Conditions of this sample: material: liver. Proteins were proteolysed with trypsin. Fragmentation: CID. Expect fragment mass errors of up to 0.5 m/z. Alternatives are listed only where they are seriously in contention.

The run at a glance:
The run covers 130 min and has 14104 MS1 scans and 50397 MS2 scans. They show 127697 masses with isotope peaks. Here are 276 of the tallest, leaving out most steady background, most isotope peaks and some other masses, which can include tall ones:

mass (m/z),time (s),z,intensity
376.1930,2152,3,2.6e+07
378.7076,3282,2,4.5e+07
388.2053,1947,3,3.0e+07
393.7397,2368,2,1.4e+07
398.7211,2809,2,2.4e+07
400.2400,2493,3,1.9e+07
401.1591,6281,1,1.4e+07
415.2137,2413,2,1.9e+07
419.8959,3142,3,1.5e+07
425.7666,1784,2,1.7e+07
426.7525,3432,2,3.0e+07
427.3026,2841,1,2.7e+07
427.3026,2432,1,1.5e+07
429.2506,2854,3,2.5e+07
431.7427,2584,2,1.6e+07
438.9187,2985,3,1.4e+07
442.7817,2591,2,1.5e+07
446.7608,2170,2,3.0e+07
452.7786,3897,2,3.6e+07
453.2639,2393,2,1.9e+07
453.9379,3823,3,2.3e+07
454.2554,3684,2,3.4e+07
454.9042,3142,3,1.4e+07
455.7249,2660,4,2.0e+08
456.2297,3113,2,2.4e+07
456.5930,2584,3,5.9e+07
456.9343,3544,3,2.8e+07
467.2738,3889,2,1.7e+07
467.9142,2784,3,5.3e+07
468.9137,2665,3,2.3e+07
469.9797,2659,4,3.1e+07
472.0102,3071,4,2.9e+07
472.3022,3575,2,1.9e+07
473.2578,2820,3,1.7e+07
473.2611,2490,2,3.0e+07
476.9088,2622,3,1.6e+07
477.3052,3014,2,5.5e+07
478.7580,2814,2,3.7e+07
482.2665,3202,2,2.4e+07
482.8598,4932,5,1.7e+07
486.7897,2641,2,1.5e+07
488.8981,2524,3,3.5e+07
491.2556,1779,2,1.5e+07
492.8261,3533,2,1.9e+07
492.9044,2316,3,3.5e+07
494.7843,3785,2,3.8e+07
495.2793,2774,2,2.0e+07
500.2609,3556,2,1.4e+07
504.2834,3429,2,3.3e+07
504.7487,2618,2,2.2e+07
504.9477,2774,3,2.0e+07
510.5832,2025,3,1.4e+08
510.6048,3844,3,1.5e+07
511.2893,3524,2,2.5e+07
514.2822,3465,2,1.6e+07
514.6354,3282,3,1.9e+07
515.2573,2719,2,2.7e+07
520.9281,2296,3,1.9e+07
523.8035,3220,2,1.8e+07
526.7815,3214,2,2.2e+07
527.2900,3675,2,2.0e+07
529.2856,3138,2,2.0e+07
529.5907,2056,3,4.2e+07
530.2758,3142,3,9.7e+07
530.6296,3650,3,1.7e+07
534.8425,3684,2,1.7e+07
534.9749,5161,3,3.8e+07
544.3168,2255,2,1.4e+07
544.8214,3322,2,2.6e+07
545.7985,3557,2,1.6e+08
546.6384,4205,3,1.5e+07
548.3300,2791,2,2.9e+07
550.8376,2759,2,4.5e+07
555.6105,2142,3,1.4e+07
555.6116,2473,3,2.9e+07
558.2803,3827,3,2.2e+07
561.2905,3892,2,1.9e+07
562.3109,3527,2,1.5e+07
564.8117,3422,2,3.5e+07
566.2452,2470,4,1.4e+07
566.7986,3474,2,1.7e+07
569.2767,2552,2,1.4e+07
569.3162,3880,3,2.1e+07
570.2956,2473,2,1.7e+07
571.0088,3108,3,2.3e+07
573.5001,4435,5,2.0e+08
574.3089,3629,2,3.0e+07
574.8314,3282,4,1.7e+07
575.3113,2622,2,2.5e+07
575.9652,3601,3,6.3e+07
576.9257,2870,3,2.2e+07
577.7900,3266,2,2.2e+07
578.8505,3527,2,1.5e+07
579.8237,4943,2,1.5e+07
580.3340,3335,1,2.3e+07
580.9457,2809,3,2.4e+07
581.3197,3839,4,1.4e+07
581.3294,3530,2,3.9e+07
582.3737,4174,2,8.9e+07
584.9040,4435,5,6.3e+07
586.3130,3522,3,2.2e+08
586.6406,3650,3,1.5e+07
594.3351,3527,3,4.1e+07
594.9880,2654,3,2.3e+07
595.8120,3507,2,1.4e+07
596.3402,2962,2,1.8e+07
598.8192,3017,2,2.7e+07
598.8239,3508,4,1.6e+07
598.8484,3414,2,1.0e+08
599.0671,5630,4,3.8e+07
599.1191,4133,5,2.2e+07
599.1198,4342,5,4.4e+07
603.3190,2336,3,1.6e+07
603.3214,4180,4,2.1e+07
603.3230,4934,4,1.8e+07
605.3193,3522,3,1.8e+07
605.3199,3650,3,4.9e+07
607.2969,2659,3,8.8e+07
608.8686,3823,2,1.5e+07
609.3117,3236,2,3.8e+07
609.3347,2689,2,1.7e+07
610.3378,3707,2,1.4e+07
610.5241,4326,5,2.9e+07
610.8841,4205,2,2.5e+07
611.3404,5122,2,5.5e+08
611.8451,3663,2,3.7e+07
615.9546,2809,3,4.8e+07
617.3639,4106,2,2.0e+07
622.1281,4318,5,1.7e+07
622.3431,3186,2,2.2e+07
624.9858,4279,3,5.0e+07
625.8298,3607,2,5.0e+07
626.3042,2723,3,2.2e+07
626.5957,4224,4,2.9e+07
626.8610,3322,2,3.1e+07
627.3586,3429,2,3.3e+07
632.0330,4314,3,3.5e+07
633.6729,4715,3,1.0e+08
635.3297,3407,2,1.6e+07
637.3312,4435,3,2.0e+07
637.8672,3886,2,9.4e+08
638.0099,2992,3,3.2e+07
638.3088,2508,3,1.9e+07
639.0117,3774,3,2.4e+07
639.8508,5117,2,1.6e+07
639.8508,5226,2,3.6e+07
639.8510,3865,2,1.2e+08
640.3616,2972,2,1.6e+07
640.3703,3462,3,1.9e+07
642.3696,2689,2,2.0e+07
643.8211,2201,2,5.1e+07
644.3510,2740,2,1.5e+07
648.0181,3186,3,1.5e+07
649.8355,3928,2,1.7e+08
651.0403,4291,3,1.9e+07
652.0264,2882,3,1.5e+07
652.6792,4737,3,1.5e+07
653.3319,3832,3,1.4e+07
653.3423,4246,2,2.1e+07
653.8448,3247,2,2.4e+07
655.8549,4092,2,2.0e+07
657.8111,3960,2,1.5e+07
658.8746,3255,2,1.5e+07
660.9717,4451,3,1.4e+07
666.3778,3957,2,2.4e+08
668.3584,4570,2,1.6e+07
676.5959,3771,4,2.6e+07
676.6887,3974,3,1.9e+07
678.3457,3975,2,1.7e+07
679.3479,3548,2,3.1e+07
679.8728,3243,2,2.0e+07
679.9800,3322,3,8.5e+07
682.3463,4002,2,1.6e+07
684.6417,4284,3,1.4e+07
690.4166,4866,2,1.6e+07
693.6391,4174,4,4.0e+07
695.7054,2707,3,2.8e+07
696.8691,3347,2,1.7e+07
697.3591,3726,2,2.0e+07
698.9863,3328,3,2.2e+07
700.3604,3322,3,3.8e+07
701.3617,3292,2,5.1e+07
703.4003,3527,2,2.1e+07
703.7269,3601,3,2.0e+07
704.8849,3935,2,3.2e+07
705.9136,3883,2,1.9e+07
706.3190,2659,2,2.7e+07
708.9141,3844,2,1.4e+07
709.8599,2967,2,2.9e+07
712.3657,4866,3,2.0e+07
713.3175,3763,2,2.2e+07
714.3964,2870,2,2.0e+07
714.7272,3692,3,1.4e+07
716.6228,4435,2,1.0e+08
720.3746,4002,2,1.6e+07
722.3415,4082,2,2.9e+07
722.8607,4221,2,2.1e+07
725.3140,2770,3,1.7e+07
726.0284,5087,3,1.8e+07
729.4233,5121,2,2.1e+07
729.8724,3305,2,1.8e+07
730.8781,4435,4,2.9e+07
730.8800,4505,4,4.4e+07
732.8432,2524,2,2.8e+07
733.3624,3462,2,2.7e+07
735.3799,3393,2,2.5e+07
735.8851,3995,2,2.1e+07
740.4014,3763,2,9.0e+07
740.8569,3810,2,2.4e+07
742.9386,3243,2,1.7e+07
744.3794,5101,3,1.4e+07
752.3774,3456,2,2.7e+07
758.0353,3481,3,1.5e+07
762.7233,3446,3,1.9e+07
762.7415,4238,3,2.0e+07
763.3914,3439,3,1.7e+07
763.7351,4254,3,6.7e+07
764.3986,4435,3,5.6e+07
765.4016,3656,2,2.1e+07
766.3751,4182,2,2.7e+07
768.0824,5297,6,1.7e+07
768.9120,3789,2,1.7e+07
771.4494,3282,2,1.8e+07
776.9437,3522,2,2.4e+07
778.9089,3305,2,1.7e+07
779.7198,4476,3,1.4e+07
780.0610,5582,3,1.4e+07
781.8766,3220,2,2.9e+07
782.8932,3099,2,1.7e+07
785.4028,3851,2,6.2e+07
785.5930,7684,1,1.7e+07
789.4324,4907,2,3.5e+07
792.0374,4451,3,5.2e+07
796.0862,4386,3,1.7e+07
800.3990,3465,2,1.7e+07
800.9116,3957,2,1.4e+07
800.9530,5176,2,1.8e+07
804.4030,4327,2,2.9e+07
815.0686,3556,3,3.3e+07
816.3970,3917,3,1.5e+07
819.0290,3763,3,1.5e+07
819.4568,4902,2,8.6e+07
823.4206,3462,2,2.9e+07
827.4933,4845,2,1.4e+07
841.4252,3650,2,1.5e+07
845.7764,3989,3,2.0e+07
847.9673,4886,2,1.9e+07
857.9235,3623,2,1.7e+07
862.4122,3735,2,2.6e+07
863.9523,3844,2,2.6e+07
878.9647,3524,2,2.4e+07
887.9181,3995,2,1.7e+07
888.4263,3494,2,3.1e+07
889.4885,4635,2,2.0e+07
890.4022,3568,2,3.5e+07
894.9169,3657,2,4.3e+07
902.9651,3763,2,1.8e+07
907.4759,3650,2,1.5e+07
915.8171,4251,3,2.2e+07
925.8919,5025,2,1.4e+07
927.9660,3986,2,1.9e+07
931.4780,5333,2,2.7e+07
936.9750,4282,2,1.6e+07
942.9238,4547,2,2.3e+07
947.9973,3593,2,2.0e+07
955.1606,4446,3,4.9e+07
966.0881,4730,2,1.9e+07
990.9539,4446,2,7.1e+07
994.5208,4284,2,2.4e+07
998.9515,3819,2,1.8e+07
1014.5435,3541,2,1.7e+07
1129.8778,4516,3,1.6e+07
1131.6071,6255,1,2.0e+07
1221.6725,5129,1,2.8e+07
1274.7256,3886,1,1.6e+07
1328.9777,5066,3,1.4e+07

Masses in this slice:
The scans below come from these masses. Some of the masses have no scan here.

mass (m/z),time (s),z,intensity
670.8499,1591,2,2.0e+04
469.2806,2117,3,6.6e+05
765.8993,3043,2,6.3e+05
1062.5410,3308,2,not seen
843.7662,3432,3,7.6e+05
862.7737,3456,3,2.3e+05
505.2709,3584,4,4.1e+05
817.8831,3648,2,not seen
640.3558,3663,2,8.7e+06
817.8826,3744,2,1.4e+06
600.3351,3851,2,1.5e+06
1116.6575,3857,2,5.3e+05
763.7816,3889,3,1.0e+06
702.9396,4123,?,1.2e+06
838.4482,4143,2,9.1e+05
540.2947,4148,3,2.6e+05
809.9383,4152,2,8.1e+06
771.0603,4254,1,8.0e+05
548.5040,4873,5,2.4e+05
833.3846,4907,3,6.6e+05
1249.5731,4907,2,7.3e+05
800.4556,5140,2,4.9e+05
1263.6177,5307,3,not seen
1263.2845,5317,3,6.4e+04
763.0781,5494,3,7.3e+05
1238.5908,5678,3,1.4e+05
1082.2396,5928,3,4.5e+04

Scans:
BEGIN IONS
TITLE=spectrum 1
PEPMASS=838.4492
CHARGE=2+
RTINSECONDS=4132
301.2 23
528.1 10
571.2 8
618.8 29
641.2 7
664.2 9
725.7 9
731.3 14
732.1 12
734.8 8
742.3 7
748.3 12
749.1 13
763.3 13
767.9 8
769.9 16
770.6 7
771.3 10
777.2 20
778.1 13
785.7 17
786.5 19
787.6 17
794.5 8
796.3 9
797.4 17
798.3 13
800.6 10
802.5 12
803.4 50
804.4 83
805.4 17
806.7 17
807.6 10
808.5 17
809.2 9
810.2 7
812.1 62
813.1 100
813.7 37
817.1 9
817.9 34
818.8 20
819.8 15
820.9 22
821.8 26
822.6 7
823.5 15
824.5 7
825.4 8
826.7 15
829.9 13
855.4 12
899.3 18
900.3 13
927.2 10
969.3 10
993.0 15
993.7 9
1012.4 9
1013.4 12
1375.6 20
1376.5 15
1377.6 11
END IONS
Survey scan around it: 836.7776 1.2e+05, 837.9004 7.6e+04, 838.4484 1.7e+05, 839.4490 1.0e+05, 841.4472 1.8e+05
Suggested sequence: unassigned

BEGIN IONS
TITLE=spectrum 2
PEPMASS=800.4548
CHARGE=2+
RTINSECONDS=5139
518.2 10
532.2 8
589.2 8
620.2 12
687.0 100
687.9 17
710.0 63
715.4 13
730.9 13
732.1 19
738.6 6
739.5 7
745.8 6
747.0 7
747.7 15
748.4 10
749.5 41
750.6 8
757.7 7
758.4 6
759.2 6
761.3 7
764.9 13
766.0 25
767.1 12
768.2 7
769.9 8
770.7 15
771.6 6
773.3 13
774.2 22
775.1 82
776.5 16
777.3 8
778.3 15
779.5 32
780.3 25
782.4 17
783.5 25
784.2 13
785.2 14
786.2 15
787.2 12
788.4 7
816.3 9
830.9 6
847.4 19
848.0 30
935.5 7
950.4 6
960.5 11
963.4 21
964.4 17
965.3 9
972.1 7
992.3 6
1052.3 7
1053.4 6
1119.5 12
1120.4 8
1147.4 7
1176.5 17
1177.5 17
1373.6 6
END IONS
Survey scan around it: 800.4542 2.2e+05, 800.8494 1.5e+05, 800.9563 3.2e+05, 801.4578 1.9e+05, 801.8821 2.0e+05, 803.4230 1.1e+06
Suggested sequence: [+57.0215]-LGPVGGVFNLAMVLR (prob. 80%) / something else (prob. 20%)
Identified fragments: y4 = 518.2, y7 = 816.3, y8 = 963.4, y10 = 1119.5, y11 = 1176.5, y13^2 = 687.0, y14^2 = 715.4, y5 or y11^2 = 589.2, y10 M+1 = 1120.4

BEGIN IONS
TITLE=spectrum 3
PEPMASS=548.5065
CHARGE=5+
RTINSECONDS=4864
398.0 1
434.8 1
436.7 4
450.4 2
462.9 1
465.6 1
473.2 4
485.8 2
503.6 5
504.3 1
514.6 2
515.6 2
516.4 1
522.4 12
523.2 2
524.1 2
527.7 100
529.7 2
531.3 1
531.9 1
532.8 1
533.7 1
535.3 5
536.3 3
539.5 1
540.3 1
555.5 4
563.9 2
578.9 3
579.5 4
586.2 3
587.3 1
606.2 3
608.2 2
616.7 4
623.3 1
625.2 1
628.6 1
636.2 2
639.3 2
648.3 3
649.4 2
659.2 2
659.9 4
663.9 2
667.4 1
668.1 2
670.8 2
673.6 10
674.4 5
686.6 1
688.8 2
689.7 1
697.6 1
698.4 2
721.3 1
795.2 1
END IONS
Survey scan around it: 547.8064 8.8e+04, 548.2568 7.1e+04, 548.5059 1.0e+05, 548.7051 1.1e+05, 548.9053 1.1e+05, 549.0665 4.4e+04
Suggested sequence: IVAPELYIAVGISGAIQH[+57.0215]LAGMKDSK (prob. 25%) / IVAPELYIAVGISGAIQHLAGMKD[+57.0215]SK (prob. 5%) / something else (prob. 70%)
Same sequence; the site is what is uncertain.
Identified fragments, assuming the first: y9^2 = 522.4, b13^2 = 663.9

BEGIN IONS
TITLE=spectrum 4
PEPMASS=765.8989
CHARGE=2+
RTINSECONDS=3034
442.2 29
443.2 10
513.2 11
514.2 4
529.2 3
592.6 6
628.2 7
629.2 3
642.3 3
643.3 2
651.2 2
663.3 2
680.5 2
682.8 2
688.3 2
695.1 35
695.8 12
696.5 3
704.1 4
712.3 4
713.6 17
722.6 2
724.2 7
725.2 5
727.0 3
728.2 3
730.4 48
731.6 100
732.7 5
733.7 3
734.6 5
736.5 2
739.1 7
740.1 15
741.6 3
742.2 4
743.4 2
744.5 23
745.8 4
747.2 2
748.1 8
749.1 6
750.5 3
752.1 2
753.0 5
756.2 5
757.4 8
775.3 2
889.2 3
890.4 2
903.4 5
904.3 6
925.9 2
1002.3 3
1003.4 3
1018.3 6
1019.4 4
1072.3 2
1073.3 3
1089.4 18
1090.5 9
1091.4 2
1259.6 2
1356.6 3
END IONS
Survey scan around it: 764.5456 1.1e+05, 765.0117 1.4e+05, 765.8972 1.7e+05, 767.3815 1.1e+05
Suggested sequence: [+57.0215]-LTEQVFNEAPGIR (prob. 90%)
Identified fragments: y4 = 442.2, y5 = 513.2, y6 = 642.3, y7 = 756.2, y8 = 903.4, y11 = 1259.6, b4 = 529.2, b5 = 628.2, b6 = 775.3, b7 = 889.2, b8 = 1018.3, b9 = 1089.4, b12 = 1356.6, y4 M+1 = 443.2, y5 M+1 = 514.2, b5 M+1 = 629.2, b8 M+1 = 1019.4, b9 M+1 = 1090.5

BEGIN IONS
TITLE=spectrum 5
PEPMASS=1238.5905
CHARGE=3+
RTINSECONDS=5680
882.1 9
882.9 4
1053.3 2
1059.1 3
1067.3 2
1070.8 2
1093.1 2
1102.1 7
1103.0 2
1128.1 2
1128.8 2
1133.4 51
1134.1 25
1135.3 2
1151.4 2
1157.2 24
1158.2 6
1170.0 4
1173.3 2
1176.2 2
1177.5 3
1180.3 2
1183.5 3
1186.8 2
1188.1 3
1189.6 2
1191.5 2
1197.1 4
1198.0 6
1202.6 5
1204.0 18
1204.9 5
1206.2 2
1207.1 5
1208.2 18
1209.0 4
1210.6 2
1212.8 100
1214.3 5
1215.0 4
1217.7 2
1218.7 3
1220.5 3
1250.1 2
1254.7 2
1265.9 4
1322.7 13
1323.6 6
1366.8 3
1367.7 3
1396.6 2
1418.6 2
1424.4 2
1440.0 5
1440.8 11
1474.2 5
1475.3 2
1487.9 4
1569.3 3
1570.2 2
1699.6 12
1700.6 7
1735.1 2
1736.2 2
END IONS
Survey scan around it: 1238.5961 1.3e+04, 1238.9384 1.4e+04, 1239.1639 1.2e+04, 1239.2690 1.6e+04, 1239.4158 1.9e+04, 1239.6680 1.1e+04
Suggested sequence: unidentified

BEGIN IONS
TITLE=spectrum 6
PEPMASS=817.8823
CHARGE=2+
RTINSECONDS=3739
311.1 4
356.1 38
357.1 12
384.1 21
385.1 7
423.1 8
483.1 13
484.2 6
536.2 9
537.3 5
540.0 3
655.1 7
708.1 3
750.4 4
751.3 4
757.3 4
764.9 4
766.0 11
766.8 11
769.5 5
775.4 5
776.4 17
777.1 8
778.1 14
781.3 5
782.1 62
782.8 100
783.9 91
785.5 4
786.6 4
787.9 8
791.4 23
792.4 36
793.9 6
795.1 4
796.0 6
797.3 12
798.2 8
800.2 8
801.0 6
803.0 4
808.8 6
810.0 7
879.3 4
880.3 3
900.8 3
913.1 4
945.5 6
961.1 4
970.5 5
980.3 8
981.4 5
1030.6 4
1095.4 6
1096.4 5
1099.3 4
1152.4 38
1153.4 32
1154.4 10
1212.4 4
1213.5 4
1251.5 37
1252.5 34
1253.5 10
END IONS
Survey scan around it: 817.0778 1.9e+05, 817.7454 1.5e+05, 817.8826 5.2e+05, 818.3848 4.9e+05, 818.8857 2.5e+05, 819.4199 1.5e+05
Suggested sequence: [+57.0215]-YYVGDTEDVLFEK (prob. 85%) / something else (prob. 15%)
Identified fragments: y3 = 423.1, y4 = 536.2, y7 = 879.3, y8 = 980.3, y9 = 1095.4, y10 = 1152.4, y11 = 1251.5, b2 = 384.1, b3 = 483.1, b5 = 655.1, b9 = 1099.3, b10 = 1212.4, a2 = 356.1, prec-18^2 = 808.8, b2 M+1 = 385.1, b3 M+1 = 484.2, y8 M+1 = 981.4, y9 M+1 = 1096.4, y10 M+1 = 1153.4, b10 M+1 = 1213.5, y11 M+1 = 1252.5

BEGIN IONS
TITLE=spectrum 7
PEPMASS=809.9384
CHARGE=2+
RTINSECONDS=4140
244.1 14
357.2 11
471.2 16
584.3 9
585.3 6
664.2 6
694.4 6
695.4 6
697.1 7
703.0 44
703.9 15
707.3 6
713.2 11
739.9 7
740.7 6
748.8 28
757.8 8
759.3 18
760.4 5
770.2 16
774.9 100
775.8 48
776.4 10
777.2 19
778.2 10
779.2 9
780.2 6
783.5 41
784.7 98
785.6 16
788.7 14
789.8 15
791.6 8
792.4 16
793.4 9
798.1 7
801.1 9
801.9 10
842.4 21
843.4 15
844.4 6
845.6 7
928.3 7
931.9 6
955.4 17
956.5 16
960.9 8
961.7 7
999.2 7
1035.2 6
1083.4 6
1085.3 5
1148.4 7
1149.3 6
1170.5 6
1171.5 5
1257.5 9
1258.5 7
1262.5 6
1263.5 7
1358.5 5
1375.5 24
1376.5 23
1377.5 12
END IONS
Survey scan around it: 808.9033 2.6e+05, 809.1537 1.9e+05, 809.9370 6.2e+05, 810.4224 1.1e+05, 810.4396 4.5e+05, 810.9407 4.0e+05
Suggested sequence: TLFSSQIEELNLPK (prob. 99%)
Identified fragments: y2 = 244.1, y3 = 357.2, y4 = 471.2, y5 = 584.3, y6 = 713.2, y7 = 842.4, y8 = 955.4, y9 = 1083.4, y10 = 1170.5, y11 = 1257.5, y12^2 = 703.0, b6 = 664.2, b7 = 777.2, b10 = 1148.4, b11 = 1262.5, b12 = 1375.5, b12-17 = 1358.5, b7-18 or y13^2 = 759.3, prec-18^2 = 801.1, b7 M+1 = 778.2, y7 M+1 = 843.4, b10 M+1 = 1149.3, y11 M+1 = 1258.5, b12 M+1 = 1376.5

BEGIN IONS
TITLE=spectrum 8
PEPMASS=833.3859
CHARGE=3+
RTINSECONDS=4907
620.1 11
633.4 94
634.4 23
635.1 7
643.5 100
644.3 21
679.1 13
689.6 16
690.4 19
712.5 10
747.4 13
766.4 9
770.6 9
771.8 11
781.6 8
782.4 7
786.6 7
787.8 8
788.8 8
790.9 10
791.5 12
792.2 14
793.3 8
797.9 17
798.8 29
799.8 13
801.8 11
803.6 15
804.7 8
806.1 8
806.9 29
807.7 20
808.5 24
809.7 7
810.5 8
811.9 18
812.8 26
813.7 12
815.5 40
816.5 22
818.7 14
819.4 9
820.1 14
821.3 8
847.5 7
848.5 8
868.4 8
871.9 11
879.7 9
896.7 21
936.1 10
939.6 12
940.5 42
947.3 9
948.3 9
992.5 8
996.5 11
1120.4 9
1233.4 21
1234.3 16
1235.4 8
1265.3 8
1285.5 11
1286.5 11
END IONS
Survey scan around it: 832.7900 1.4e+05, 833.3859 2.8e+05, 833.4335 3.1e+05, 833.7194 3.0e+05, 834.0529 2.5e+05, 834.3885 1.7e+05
Suggested sequence: DDEFLSN[+0.9840]GQLLPDNFIAAC[+57.0215]TEK (prob. 50%) / DDEFLSNGQ[+0.9840]LLPDNFIAAC[+57.0215]TEK (prob. 10%) / something else (prob. 40%)
Same sequence; the site is what is uncertain.
Identified fragments, assuming the first: y6 = 679.1, y7 = 792.2, y11 = 1265.3, y11^2 = 633.4, y14^2 = 810.5, y18^2 = 996.5, b5 = 620.1, b10 = 1120.4, b11 = 1233.4, y7 M+1 = 793.3, b11 M+1 = 1234.3

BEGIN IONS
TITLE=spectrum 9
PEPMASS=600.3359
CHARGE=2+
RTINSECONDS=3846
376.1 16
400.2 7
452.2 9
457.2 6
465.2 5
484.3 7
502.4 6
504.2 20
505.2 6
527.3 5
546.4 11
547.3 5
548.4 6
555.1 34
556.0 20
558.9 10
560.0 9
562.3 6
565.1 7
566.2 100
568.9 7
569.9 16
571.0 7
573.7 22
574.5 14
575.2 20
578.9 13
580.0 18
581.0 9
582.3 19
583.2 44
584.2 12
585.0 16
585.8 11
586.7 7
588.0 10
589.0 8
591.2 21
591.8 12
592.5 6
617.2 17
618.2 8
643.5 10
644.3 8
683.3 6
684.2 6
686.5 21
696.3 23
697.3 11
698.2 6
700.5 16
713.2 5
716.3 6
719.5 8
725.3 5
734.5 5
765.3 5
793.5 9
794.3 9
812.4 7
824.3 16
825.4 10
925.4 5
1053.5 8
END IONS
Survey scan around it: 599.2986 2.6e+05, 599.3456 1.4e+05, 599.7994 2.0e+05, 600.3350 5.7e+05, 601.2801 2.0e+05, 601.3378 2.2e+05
Suggested sequence: [+57.0215]-AILEVLQTQGA (prob. 70%) / something else (prob. 30%)
Identified fragments: y4 = 376.1, y5 = 504.2, y6 = 617.2, y7 = 716.3, b4 = 484.3, b5 = 583.2, b6 = 696.3, b7 = 824.3, b8 = 925.4, b9 = 1053.5, prec-18^2 = 591.2, y5 M+1 = 505.2, b5 M+1 = 584.2, y6 M+1 = 618.2, b6 M+1 = 697.3, b7 M+1 = 825.4

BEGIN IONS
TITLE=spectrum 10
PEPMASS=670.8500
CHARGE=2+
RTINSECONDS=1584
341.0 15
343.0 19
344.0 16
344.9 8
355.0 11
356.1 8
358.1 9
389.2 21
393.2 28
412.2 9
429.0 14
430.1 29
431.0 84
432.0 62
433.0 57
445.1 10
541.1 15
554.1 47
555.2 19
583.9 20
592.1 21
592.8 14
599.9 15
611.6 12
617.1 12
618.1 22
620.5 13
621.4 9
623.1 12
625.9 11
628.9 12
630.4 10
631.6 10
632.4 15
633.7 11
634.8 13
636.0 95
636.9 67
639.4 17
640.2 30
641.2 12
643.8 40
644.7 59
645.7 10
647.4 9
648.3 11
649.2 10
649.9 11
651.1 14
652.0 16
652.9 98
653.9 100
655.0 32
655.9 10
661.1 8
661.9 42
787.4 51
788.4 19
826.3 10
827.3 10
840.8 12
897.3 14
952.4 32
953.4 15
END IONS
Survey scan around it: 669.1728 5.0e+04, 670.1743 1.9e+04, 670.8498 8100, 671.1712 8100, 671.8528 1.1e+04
Suggested sequence: none found

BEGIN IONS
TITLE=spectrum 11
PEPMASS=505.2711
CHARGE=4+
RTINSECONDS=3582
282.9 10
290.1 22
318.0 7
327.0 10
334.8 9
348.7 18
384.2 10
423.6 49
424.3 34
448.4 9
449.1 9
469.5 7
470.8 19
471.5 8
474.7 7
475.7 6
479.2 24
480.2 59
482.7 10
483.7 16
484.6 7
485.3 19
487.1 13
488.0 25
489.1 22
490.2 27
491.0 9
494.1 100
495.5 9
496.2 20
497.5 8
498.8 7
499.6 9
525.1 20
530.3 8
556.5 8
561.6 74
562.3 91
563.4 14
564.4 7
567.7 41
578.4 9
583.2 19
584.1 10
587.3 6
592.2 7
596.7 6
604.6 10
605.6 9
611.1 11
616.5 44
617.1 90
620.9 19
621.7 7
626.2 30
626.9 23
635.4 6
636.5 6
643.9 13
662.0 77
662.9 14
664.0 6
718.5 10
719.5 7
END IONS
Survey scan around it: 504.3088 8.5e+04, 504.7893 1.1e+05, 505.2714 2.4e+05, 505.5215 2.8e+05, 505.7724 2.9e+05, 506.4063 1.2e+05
Suggested sequence: [+57.0215]-LFQHIAEYLPSYARPR (prob. 55%) / LFQH[+57.0215]IAEYLPSYARPR (prob. 20%) / something else (prob. 25%)
Same sequence; the site is what is uncertain.
Identified fragments, assuming the first: y8^2 = 480.2, y9^2 = 562.3, y10^2 = 626.2, y11^2 = 662.0, y12^2 = 718.5, y14^3 = 567.7, b2 = 318.0, b5^2 = 348.7, b8^2 = 530.3, b10^2 = 635.4, a2 = 290.1, b4 or b14^3 = 583.2

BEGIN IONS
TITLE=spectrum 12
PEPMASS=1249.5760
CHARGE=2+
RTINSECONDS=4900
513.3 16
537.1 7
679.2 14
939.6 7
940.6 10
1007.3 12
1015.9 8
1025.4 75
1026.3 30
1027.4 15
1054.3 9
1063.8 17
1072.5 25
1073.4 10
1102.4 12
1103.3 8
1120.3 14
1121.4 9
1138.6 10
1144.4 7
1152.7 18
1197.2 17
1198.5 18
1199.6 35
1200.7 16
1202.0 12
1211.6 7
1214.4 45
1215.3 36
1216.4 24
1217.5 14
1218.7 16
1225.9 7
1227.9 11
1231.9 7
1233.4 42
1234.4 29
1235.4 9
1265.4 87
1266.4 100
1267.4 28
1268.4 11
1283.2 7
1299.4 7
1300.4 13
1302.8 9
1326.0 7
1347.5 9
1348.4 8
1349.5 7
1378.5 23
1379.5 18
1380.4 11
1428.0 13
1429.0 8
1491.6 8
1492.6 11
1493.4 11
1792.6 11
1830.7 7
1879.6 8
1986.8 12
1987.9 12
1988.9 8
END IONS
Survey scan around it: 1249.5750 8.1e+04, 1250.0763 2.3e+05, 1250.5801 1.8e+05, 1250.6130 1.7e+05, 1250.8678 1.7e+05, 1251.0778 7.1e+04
Suggested sequence: DDEFLSN[+0.9840]GQLLPDNFIAAC[+57.0215]TEK (prob. 80%) / DDEFLSNGQ[+0.9840]LLPDNFIAAC[+57.0215]TEK (prob. 5%)
Same sequence; the site is what is uncertain.
Identified fragments, assuming the first: y4 = 537.1, y6 = 679.2, y11 = 1265.4, y12 = 1378.5, y13 = 1491.6, y17^2 = 939.6, b9 = 1007.3, b10 = 1120.3, b11 = 1233.4, b10-18 = 1102.4, b10 M+1 = 1121.4, b11 M+1 = 1234.4, y12 M+1 = 1379.5

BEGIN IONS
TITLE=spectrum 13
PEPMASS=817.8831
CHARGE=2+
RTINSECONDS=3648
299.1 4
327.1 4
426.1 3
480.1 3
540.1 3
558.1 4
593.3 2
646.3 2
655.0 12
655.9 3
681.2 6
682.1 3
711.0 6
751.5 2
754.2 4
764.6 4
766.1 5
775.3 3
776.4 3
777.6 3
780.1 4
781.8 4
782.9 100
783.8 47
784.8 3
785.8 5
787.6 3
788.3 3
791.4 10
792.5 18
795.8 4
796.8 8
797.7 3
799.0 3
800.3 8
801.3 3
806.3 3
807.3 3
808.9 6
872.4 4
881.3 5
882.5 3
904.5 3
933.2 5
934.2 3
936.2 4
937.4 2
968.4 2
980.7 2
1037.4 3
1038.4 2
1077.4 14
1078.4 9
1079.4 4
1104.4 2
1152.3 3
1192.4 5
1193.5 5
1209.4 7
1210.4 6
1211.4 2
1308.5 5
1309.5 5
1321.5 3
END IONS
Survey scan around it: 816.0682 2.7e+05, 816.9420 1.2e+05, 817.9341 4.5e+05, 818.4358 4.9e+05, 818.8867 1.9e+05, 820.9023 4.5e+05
Suggested sequence: YYVGDTEDVLFE[+57.0215]K (prob. 35%) / something else (prob. 65%)
Identified fragments: y3 = 480.1, y4 = 593.3, y6 = 807.3, y7 = 936.2, y8 = 1037.4, y9 = 1152.3, y10 = 1209.4, y11 = 1308.5, y11^2 = 655.0, b2 = 327.1, b3 = 426.1, y10-17 = 1192.4, b6-18 = 681.2, a2 = 299.1, b6-18 M+1 = 682.1, y7 M+1 = 937.4, y8 M+1 = 1038.4, y10-17 M+1 = 1193.5, y10 M+1 = 1210.4

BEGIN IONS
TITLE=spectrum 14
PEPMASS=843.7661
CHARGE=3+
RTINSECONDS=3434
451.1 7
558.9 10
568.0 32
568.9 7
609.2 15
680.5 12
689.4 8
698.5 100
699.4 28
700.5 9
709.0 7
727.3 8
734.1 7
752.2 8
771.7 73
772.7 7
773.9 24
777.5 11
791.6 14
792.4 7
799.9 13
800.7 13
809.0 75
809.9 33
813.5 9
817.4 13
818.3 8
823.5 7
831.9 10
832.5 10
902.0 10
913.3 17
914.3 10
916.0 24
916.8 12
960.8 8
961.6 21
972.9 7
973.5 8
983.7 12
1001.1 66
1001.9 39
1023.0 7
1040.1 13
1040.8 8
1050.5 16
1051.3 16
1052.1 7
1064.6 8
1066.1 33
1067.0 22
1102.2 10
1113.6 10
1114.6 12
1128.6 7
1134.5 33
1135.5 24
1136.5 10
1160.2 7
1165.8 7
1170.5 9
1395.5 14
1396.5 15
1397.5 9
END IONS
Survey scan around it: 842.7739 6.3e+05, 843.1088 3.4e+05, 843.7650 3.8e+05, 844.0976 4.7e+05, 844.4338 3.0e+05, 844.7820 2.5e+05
Suggested sequence: RVAGPQPAQTGAPQGSLGEYLFER (prob. 99%)
Identified fragments: y3 = 451.1, y5 = 727.3, y7 = 913.3, y10 = 1170.5, y12 = 1395.5, y12^2 = 698.5, y13^2 = 734.1, y18^2 = 960.8, y21^2 = 1102.2, b6 = 609.2, b12 = 1134.5, b12^2 = 568.0, b14^2 = 680.5, b15^2 = 709.0, b16^2 = 752.2, b17^2 = 809.0, b19^2 = 902.0, b20^2 = 983.7, b21^2 = 1040.1, y20-18^2 = 1064.6, y22-18^2 = 1128.6, b12-18^2 = 558.9, b17-18^2 = 799.9, y9 or b22^2 = 1113.6, y7 M+1 = 914.3, b12 M+1 = 1135.5, y12 M+1 = 1396.5

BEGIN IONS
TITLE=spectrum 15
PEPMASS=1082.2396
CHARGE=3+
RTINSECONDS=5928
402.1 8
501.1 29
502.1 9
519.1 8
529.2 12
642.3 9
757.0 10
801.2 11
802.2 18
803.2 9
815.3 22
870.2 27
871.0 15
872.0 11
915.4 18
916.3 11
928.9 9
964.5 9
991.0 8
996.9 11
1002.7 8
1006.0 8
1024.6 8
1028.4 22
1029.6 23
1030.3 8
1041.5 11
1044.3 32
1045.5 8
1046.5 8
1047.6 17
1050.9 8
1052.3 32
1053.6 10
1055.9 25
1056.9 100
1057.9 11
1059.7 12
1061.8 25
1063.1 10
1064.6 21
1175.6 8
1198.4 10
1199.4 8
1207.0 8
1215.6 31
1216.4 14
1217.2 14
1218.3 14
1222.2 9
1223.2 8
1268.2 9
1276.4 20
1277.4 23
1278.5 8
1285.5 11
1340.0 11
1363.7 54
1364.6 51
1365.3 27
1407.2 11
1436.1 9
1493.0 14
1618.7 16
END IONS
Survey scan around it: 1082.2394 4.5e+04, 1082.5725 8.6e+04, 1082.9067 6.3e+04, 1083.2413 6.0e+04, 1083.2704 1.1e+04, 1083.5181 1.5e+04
Suggested sequence: [+57.0215]-FQSVPAQPGQTSPLLQYFGILLDQGQLNK (prob. 40%) / something else (prob. 60%)
Identified fragments: y7 = 802.2, y8 = 915.4, y9 = 1028.4, y22^2 = 1215.6, y25^2 = 1363.7, b4 = 519.1, b7 = 815.3, b12 = 1285.5, b19^2 = 1052.3, b22^2 = 1222.2, b26^2 = 1436.1, b27^2 = 1493.0, b4-18 = 501.1, b3-18 or y7^2 = 402.1, b11 or y11 = 1198.4, y7 M+1 = 803.2, y8 M+1 = 916.3

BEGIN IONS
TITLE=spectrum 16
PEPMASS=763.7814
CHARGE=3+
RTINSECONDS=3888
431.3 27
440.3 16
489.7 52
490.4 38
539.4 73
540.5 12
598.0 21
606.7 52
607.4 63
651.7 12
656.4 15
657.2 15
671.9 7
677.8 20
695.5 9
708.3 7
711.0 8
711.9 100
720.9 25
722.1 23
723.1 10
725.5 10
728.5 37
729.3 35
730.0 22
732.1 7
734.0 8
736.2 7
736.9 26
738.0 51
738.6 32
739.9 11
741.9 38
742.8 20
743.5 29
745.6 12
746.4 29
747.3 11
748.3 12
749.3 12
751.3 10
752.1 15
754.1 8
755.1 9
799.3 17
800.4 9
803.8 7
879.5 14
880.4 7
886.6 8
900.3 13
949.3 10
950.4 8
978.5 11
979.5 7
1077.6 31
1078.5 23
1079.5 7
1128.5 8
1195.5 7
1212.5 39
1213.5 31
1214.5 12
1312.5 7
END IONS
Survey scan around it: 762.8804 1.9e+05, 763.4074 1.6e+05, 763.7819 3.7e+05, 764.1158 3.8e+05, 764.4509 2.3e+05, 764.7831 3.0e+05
Suggested sequence: [+57.0215]-RLGIPATIVVPNTTPALTIER (prob. 35%) / something else (prob. 65%)
Identified fragments: y7 = 799.3, y11 = 1212.5, y11^2 = 606.7, y12^2 = 656.4, b8 = 879.5, b8^2 = 440.3, b9 = 978.5, b9^2 = 489.7, b10 = 1077.6, b10^2 = 539.4, b13^2 = 695.5, b14^2 = 746.4, b17^2 = 886.6, y11-18^2 = 598.0, b14-18^2 = 736.9, y7 M+1 = 800.4, b8 M+1 = 880.4, b9 M+1 = 979.5, b10 M+1 = 1078.5, y11 M+1 = 1213.5

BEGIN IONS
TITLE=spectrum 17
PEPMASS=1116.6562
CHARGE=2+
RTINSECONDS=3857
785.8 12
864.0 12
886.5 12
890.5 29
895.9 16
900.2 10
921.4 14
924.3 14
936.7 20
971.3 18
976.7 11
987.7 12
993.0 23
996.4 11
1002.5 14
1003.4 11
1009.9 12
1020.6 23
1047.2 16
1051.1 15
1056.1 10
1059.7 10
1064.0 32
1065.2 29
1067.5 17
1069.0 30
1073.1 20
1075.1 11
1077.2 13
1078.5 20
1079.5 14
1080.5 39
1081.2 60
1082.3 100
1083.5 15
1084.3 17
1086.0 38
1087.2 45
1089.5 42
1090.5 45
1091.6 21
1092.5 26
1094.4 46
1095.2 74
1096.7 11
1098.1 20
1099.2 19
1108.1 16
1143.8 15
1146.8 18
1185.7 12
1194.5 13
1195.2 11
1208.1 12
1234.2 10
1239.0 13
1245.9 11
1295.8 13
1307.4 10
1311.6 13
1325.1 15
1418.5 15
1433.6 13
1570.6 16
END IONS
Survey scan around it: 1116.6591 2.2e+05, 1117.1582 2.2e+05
Suggested sequence: RLGIPATIVVPNTTPALTIER (prob. 60%) / something else (prob. 40%)
Identified fragments: y12 = 1311.6, b9 = 921.4, b10 = 1020.6

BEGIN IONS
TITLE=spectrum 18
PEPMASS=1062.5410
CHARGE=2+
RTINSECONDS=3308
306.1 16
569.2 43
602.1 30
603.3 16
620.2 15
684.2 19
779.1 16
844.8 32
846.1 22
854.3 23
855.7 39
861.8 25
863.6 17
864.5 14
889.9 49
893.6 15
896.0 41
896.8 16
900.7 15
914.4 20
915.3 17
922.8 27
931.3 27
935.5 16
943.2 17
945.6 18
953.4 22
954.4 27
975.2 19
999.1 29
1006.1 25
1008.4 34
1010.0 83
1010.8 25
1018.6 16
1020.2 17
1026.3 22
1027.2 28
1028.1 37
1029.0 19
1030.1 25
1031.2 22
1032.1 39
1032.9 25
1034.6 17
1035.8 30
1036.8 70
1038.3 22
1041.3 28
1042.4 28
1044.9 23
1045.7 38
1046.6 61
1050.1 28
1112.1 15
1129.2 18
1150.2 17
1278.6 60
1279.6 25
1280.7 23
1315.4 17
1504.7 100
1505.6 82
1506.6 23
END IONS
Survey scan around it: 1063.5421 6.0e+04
Suggested sequence: [+57.0215]-YLGTQPEPDIVGLDSGHIR (prob. 60%) / something else (prob. 40%)
Identified fragments: y5 = 569.2, y6 = 684.2, y8 = 854.3, y9 = 953.4, y12 = 1278.6, y14 = 1504.7, y17^2 = 896.0, b5 = 620.2, b7 = 846.1, b5-18 = 602.1, b9-17 = 1041.3, a2 = 306.1, y12 M+1 = 1279.6, y14 M+1 = 1505.6

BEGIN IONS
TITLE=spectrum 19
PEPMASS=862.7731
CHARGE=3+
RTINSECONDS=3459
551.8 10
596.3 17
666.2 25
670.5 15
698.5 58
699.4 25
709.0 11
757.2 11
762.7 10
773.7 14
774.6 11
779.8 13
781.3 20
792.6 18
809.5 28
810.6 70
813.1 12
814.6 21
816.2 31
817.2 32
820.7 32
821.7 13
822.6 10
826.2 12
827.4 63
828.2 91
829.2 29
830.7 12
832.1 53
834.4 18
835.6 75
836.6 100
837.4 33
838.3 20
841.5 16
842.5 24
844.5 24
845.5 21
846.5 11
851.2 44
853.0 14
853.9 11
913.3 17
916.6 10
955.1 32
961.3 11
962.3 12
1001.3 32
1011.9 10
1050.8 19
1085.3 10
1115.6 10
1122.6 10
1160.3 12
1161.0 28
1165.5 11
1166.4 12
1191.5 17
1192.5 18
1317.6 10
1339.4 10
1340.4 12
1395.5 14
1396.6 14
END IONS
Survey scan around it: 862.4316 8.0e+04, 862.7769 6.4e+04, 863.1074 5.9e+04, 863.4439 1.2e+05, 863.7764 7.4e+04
Suggested sequence: [+57.0215]-RVAGPQPAQTGAPQGSLGEYLFER (prob. 35%) / something else (prob. 65%)
Identified fragments: y7 = 913.3, y12 = 1395.5, y12^2 = 698.5, y14^2 = 762.7, y15^2 = 813.1, y18^2 = 961.3, b6 = 666.2, b8 = 834.4, b12 = 1191.5, b12^2 = 596.3, b14^2 = 709.0, b16^2 = 781.3, b20^2 = 1011.9, y12 M+1 = 1396.6

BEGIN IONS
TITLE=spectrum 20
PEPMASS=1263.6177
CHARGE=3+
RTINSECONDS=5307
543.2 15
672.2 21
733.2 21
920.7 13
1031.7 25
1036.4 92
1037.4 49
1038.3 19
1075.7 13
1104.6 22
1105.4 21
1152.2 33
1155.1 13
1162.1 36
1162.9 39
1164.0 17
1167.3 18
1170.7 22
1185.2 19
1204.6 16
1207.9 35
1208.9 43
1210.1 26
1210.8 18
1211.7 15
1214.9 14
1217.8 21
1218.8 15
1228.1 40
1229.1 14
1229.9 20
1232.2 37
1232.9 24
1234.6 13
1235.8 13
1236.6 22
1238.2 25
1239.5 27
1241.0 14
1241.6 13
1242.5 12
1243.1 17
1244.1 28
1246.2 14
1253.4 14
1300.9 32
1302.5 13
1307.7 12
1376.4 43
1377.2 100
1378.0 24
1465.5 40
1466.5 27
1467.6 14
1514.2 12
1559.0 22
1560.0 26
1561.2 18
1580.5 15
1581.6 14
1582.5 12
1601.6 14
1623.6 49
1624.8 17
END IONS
Suggested sequence: LVLNKNPVNYFAEVEQMAFDPSNMPPGIEPSPDK isolated at M+1 (prob. 85%) / something else (prob. 15%)
Identified fragments: y5 = 543.2, y6 = 672.2, y10 = 1036.4, y11 = 1167.3, y14 = 1465.5, y22^2 = 1207.9, y23^2 = 1244.1, y31^3 = 1155.1, b19^2 = 1104.6, b20^2 = 1162.1, b28^2 = 1559.0, b29^2 = 1623.6, y10 M+1 = 1037.4, y14 M+1 = 1466.5

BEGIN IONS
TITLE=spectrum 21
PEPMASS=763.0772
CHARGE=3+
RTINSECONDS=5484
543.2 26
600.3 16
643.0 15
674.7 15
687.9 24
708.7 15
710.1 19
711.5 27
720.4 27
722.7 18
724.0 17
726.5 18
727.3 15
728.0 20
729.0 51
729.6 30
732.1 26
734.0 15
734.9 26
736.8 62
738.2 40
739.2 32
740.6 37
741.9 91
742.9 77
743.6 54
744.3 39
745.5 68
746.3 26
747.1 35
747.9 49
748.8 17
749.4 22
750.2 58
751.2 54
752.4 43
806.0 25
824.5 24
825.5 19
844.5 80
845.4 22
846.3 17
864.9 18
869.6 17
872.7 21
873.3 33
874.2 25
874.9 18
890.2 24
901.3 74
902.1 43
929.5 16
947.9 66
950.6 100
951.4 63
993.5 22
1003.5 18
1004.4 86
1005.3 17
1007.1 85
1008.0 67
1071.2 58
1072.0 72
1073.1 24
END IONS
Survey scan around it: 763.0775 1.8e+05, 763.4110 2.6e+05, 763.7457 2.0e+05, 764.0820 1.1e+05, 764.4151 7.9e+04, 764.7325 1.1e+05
Suggested sequence: [+57.0215]-RDVDFEAIWGAVRDIVLQK (prob. 55%) / RDVD[+57.0215]FEAIWGAVRDIVLQK (prob. 5%) / RD[+57.0215]VDFEAIWGAVRDIVLQK (prob. 5%) / something else (prob. 35%)
Same sequence; the site is what is uncertain.
Identified fragments, assuming the first: y5 = 600.3, y11^2 = 643.0, y13^2 = 734.9, y15^2 = 873.3, b4 = 543.2, b8 = 1003.5, b14^2 = 844.5, b15^2 = 901.3, b16^2 = 950.6, b17^2 = 1007.1, b18^2 = 1071.2

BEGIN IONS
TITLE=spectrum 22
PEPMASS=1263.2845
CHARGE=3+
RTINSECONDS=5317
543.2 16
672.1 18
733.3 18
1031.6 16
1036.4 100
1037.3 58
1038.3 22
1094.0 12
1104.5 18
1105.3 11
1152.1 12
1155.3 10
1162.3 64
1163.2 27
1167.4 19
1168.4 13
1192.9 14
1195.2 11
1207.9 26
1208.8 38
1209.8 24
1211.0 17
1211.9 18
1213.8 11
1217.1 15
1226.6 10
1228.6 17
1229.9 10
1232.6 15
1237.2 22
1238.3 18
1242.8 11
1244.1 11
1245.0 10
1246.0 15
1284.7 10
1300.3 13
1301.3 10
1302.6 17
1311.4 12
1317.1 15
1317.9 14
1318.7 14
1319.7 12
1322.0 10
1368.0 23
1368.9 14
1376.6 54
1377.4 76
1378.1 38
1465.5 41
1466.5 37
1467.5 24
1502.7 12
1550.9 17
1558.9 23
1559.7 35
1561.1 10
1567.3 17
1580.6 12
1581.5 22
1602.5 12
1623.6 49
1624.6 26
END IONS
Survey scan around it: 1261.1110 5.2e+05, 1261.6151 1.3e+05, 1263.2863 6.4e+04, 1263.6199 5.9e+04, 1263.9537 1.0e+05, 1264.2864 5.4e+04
Suggested sequence: LVLNKNPVNYFAEVEQMAFDPSNMPPGIEPSPDK (prob. 90%)
Identified fragments: y5 = 543.2, y6 = 672.1, y10 = 1036.4, y11 = 1167.4, y14 = 1465.5, y14^2 = 733.3, y15 = 1580.6, y20^2 = 1094.0, y22^2 = 1207.9, y24^2 = 1317.1, b11 = 1302.6, b13 = 1502.7, b19^2 = 1104.5, b20^2 = 1162.3, b23^2 = 1311.4, b24^2 = 1376.6, b28^2 = 1558.9, b29^2 = 1623.6, b11-18 = 1284.7, y10 M+1 = 1037.3, y11 M+1 = 1168.4, y14 M+1 = 1466.5

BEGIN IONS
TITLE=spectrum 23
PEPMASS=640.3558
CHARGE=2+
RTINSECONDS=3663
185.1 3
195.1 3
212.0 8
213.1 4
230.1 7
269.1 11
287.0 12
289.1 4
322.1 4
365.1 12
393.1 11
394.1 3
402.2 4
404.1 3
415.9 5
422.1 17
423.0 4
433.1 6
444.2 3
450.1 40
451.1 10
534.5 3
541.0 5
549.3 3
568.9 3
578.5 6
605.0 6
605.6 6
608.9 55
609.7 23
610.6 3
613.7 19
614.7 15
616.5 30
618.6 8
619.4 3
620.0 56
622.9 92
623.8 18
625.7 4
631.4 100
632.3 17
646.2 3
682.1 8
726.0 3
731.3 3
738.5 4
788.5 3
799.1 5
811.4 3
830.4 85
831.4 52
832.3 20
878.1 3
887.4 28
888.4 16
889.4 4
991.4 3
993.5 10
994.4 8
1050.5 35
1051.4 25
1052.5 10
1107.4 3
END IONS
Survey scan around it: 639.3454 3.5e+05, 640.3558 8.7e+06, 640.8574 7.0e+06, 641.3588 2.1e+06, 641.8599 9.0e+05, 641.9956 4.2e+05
Suggested sequence: [+57.0215]-ATGYPLAFIAAK (prob. 25%) / something else (prob. 75%)
Identified fragments: y3 = 289.1, y4 = 402.2, y5 = 549.3, y8 = 830.4, y9 = 993.5, y10 = 1050.5, b2 = 230.1, b3 = 287.0, b4 = 450.1, b7 = 731.3, b9 = 991.4, b2-18 = 212.0, b3-18 = 269.1, a4 = 422.1, prec-18^2 = 631.4, b4 M+1 = 451.1, y8 M+1 = 831.4, y10 M+1 = 1051.4

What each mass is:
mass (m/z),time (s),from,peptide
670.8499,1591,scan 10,unassigned
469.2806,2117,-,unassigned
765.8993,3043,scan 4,[+57.0215]-LTEQVFNEAPGIR
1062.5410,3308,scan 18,[+57.0215]-YLGTQPEPDIVGLDSGHIR (uncertain)
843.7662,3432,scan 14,RVAGPQPAQTGAPQGSLGEYLFER
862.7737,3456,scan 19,[+57.0215]-RVAGPQPAQTGAPQGSLGEYLFER (only a guess)
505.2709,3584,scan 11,[+57.0215]-LFQHIAEYLPSYARPR (uncertain)
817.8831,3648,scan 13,YYVGDTEDVLFE[+57.0215]K (only a guess)
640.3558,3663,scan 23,[+57.0215]-ATGYPLAFIAAK (only a guess)
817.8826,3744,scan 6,[+57.0215]-YYVGDTEDVLFEK
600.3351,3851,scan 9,[+57.0215]-AILEVLQTQGA (uncertain)
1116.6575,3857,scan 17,RLGIPATIVVPNTTPALTIER (uncertain)
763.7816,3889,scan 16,[+57.0215]-RLGIPATIVVPNTTPALTIER (only a guess)
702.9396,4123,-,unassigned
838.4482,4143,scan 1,unassigned
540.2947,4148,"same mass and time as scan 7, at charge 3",TLFSSQIEELNLPK
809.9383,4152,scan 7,TLFSSQIEELNLPK
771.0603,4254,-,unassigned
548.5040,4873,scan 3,IVAPELYIAVGISGAIQH[+57.0215]LAGMKDSK (only a guess)
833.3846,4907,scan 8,DDEFLSN[+0.9840]GQLLPDNFIAAC[+57.0215]TEK (uncertain)
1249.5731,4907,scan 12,DDEFLSN[+0.9840]GQLLPDNFIAAC[+57.0215]TEK (site uncertain)
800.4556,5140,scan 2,[+57.0215]-LGPVGGVFNLAMVLR (uncertain)
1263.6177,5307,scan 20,LVLNKNPVNYFAEVEQMAFDPSNMPPGIEPSPDK isolated at M+1
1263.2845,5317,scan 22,LVLNKNPVNYFAEVEQMAFDPSNMPPGIEPSPDK
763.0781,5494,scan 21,[+57.0215]-RDVDFEAIWGAVRDIVLQK (uncertain)
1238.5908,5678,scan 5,unassigned
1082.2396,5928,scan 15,[+57.0215]-FQSVPAQPGQTSPLLQYFGILLDQGQLNK (only a guess)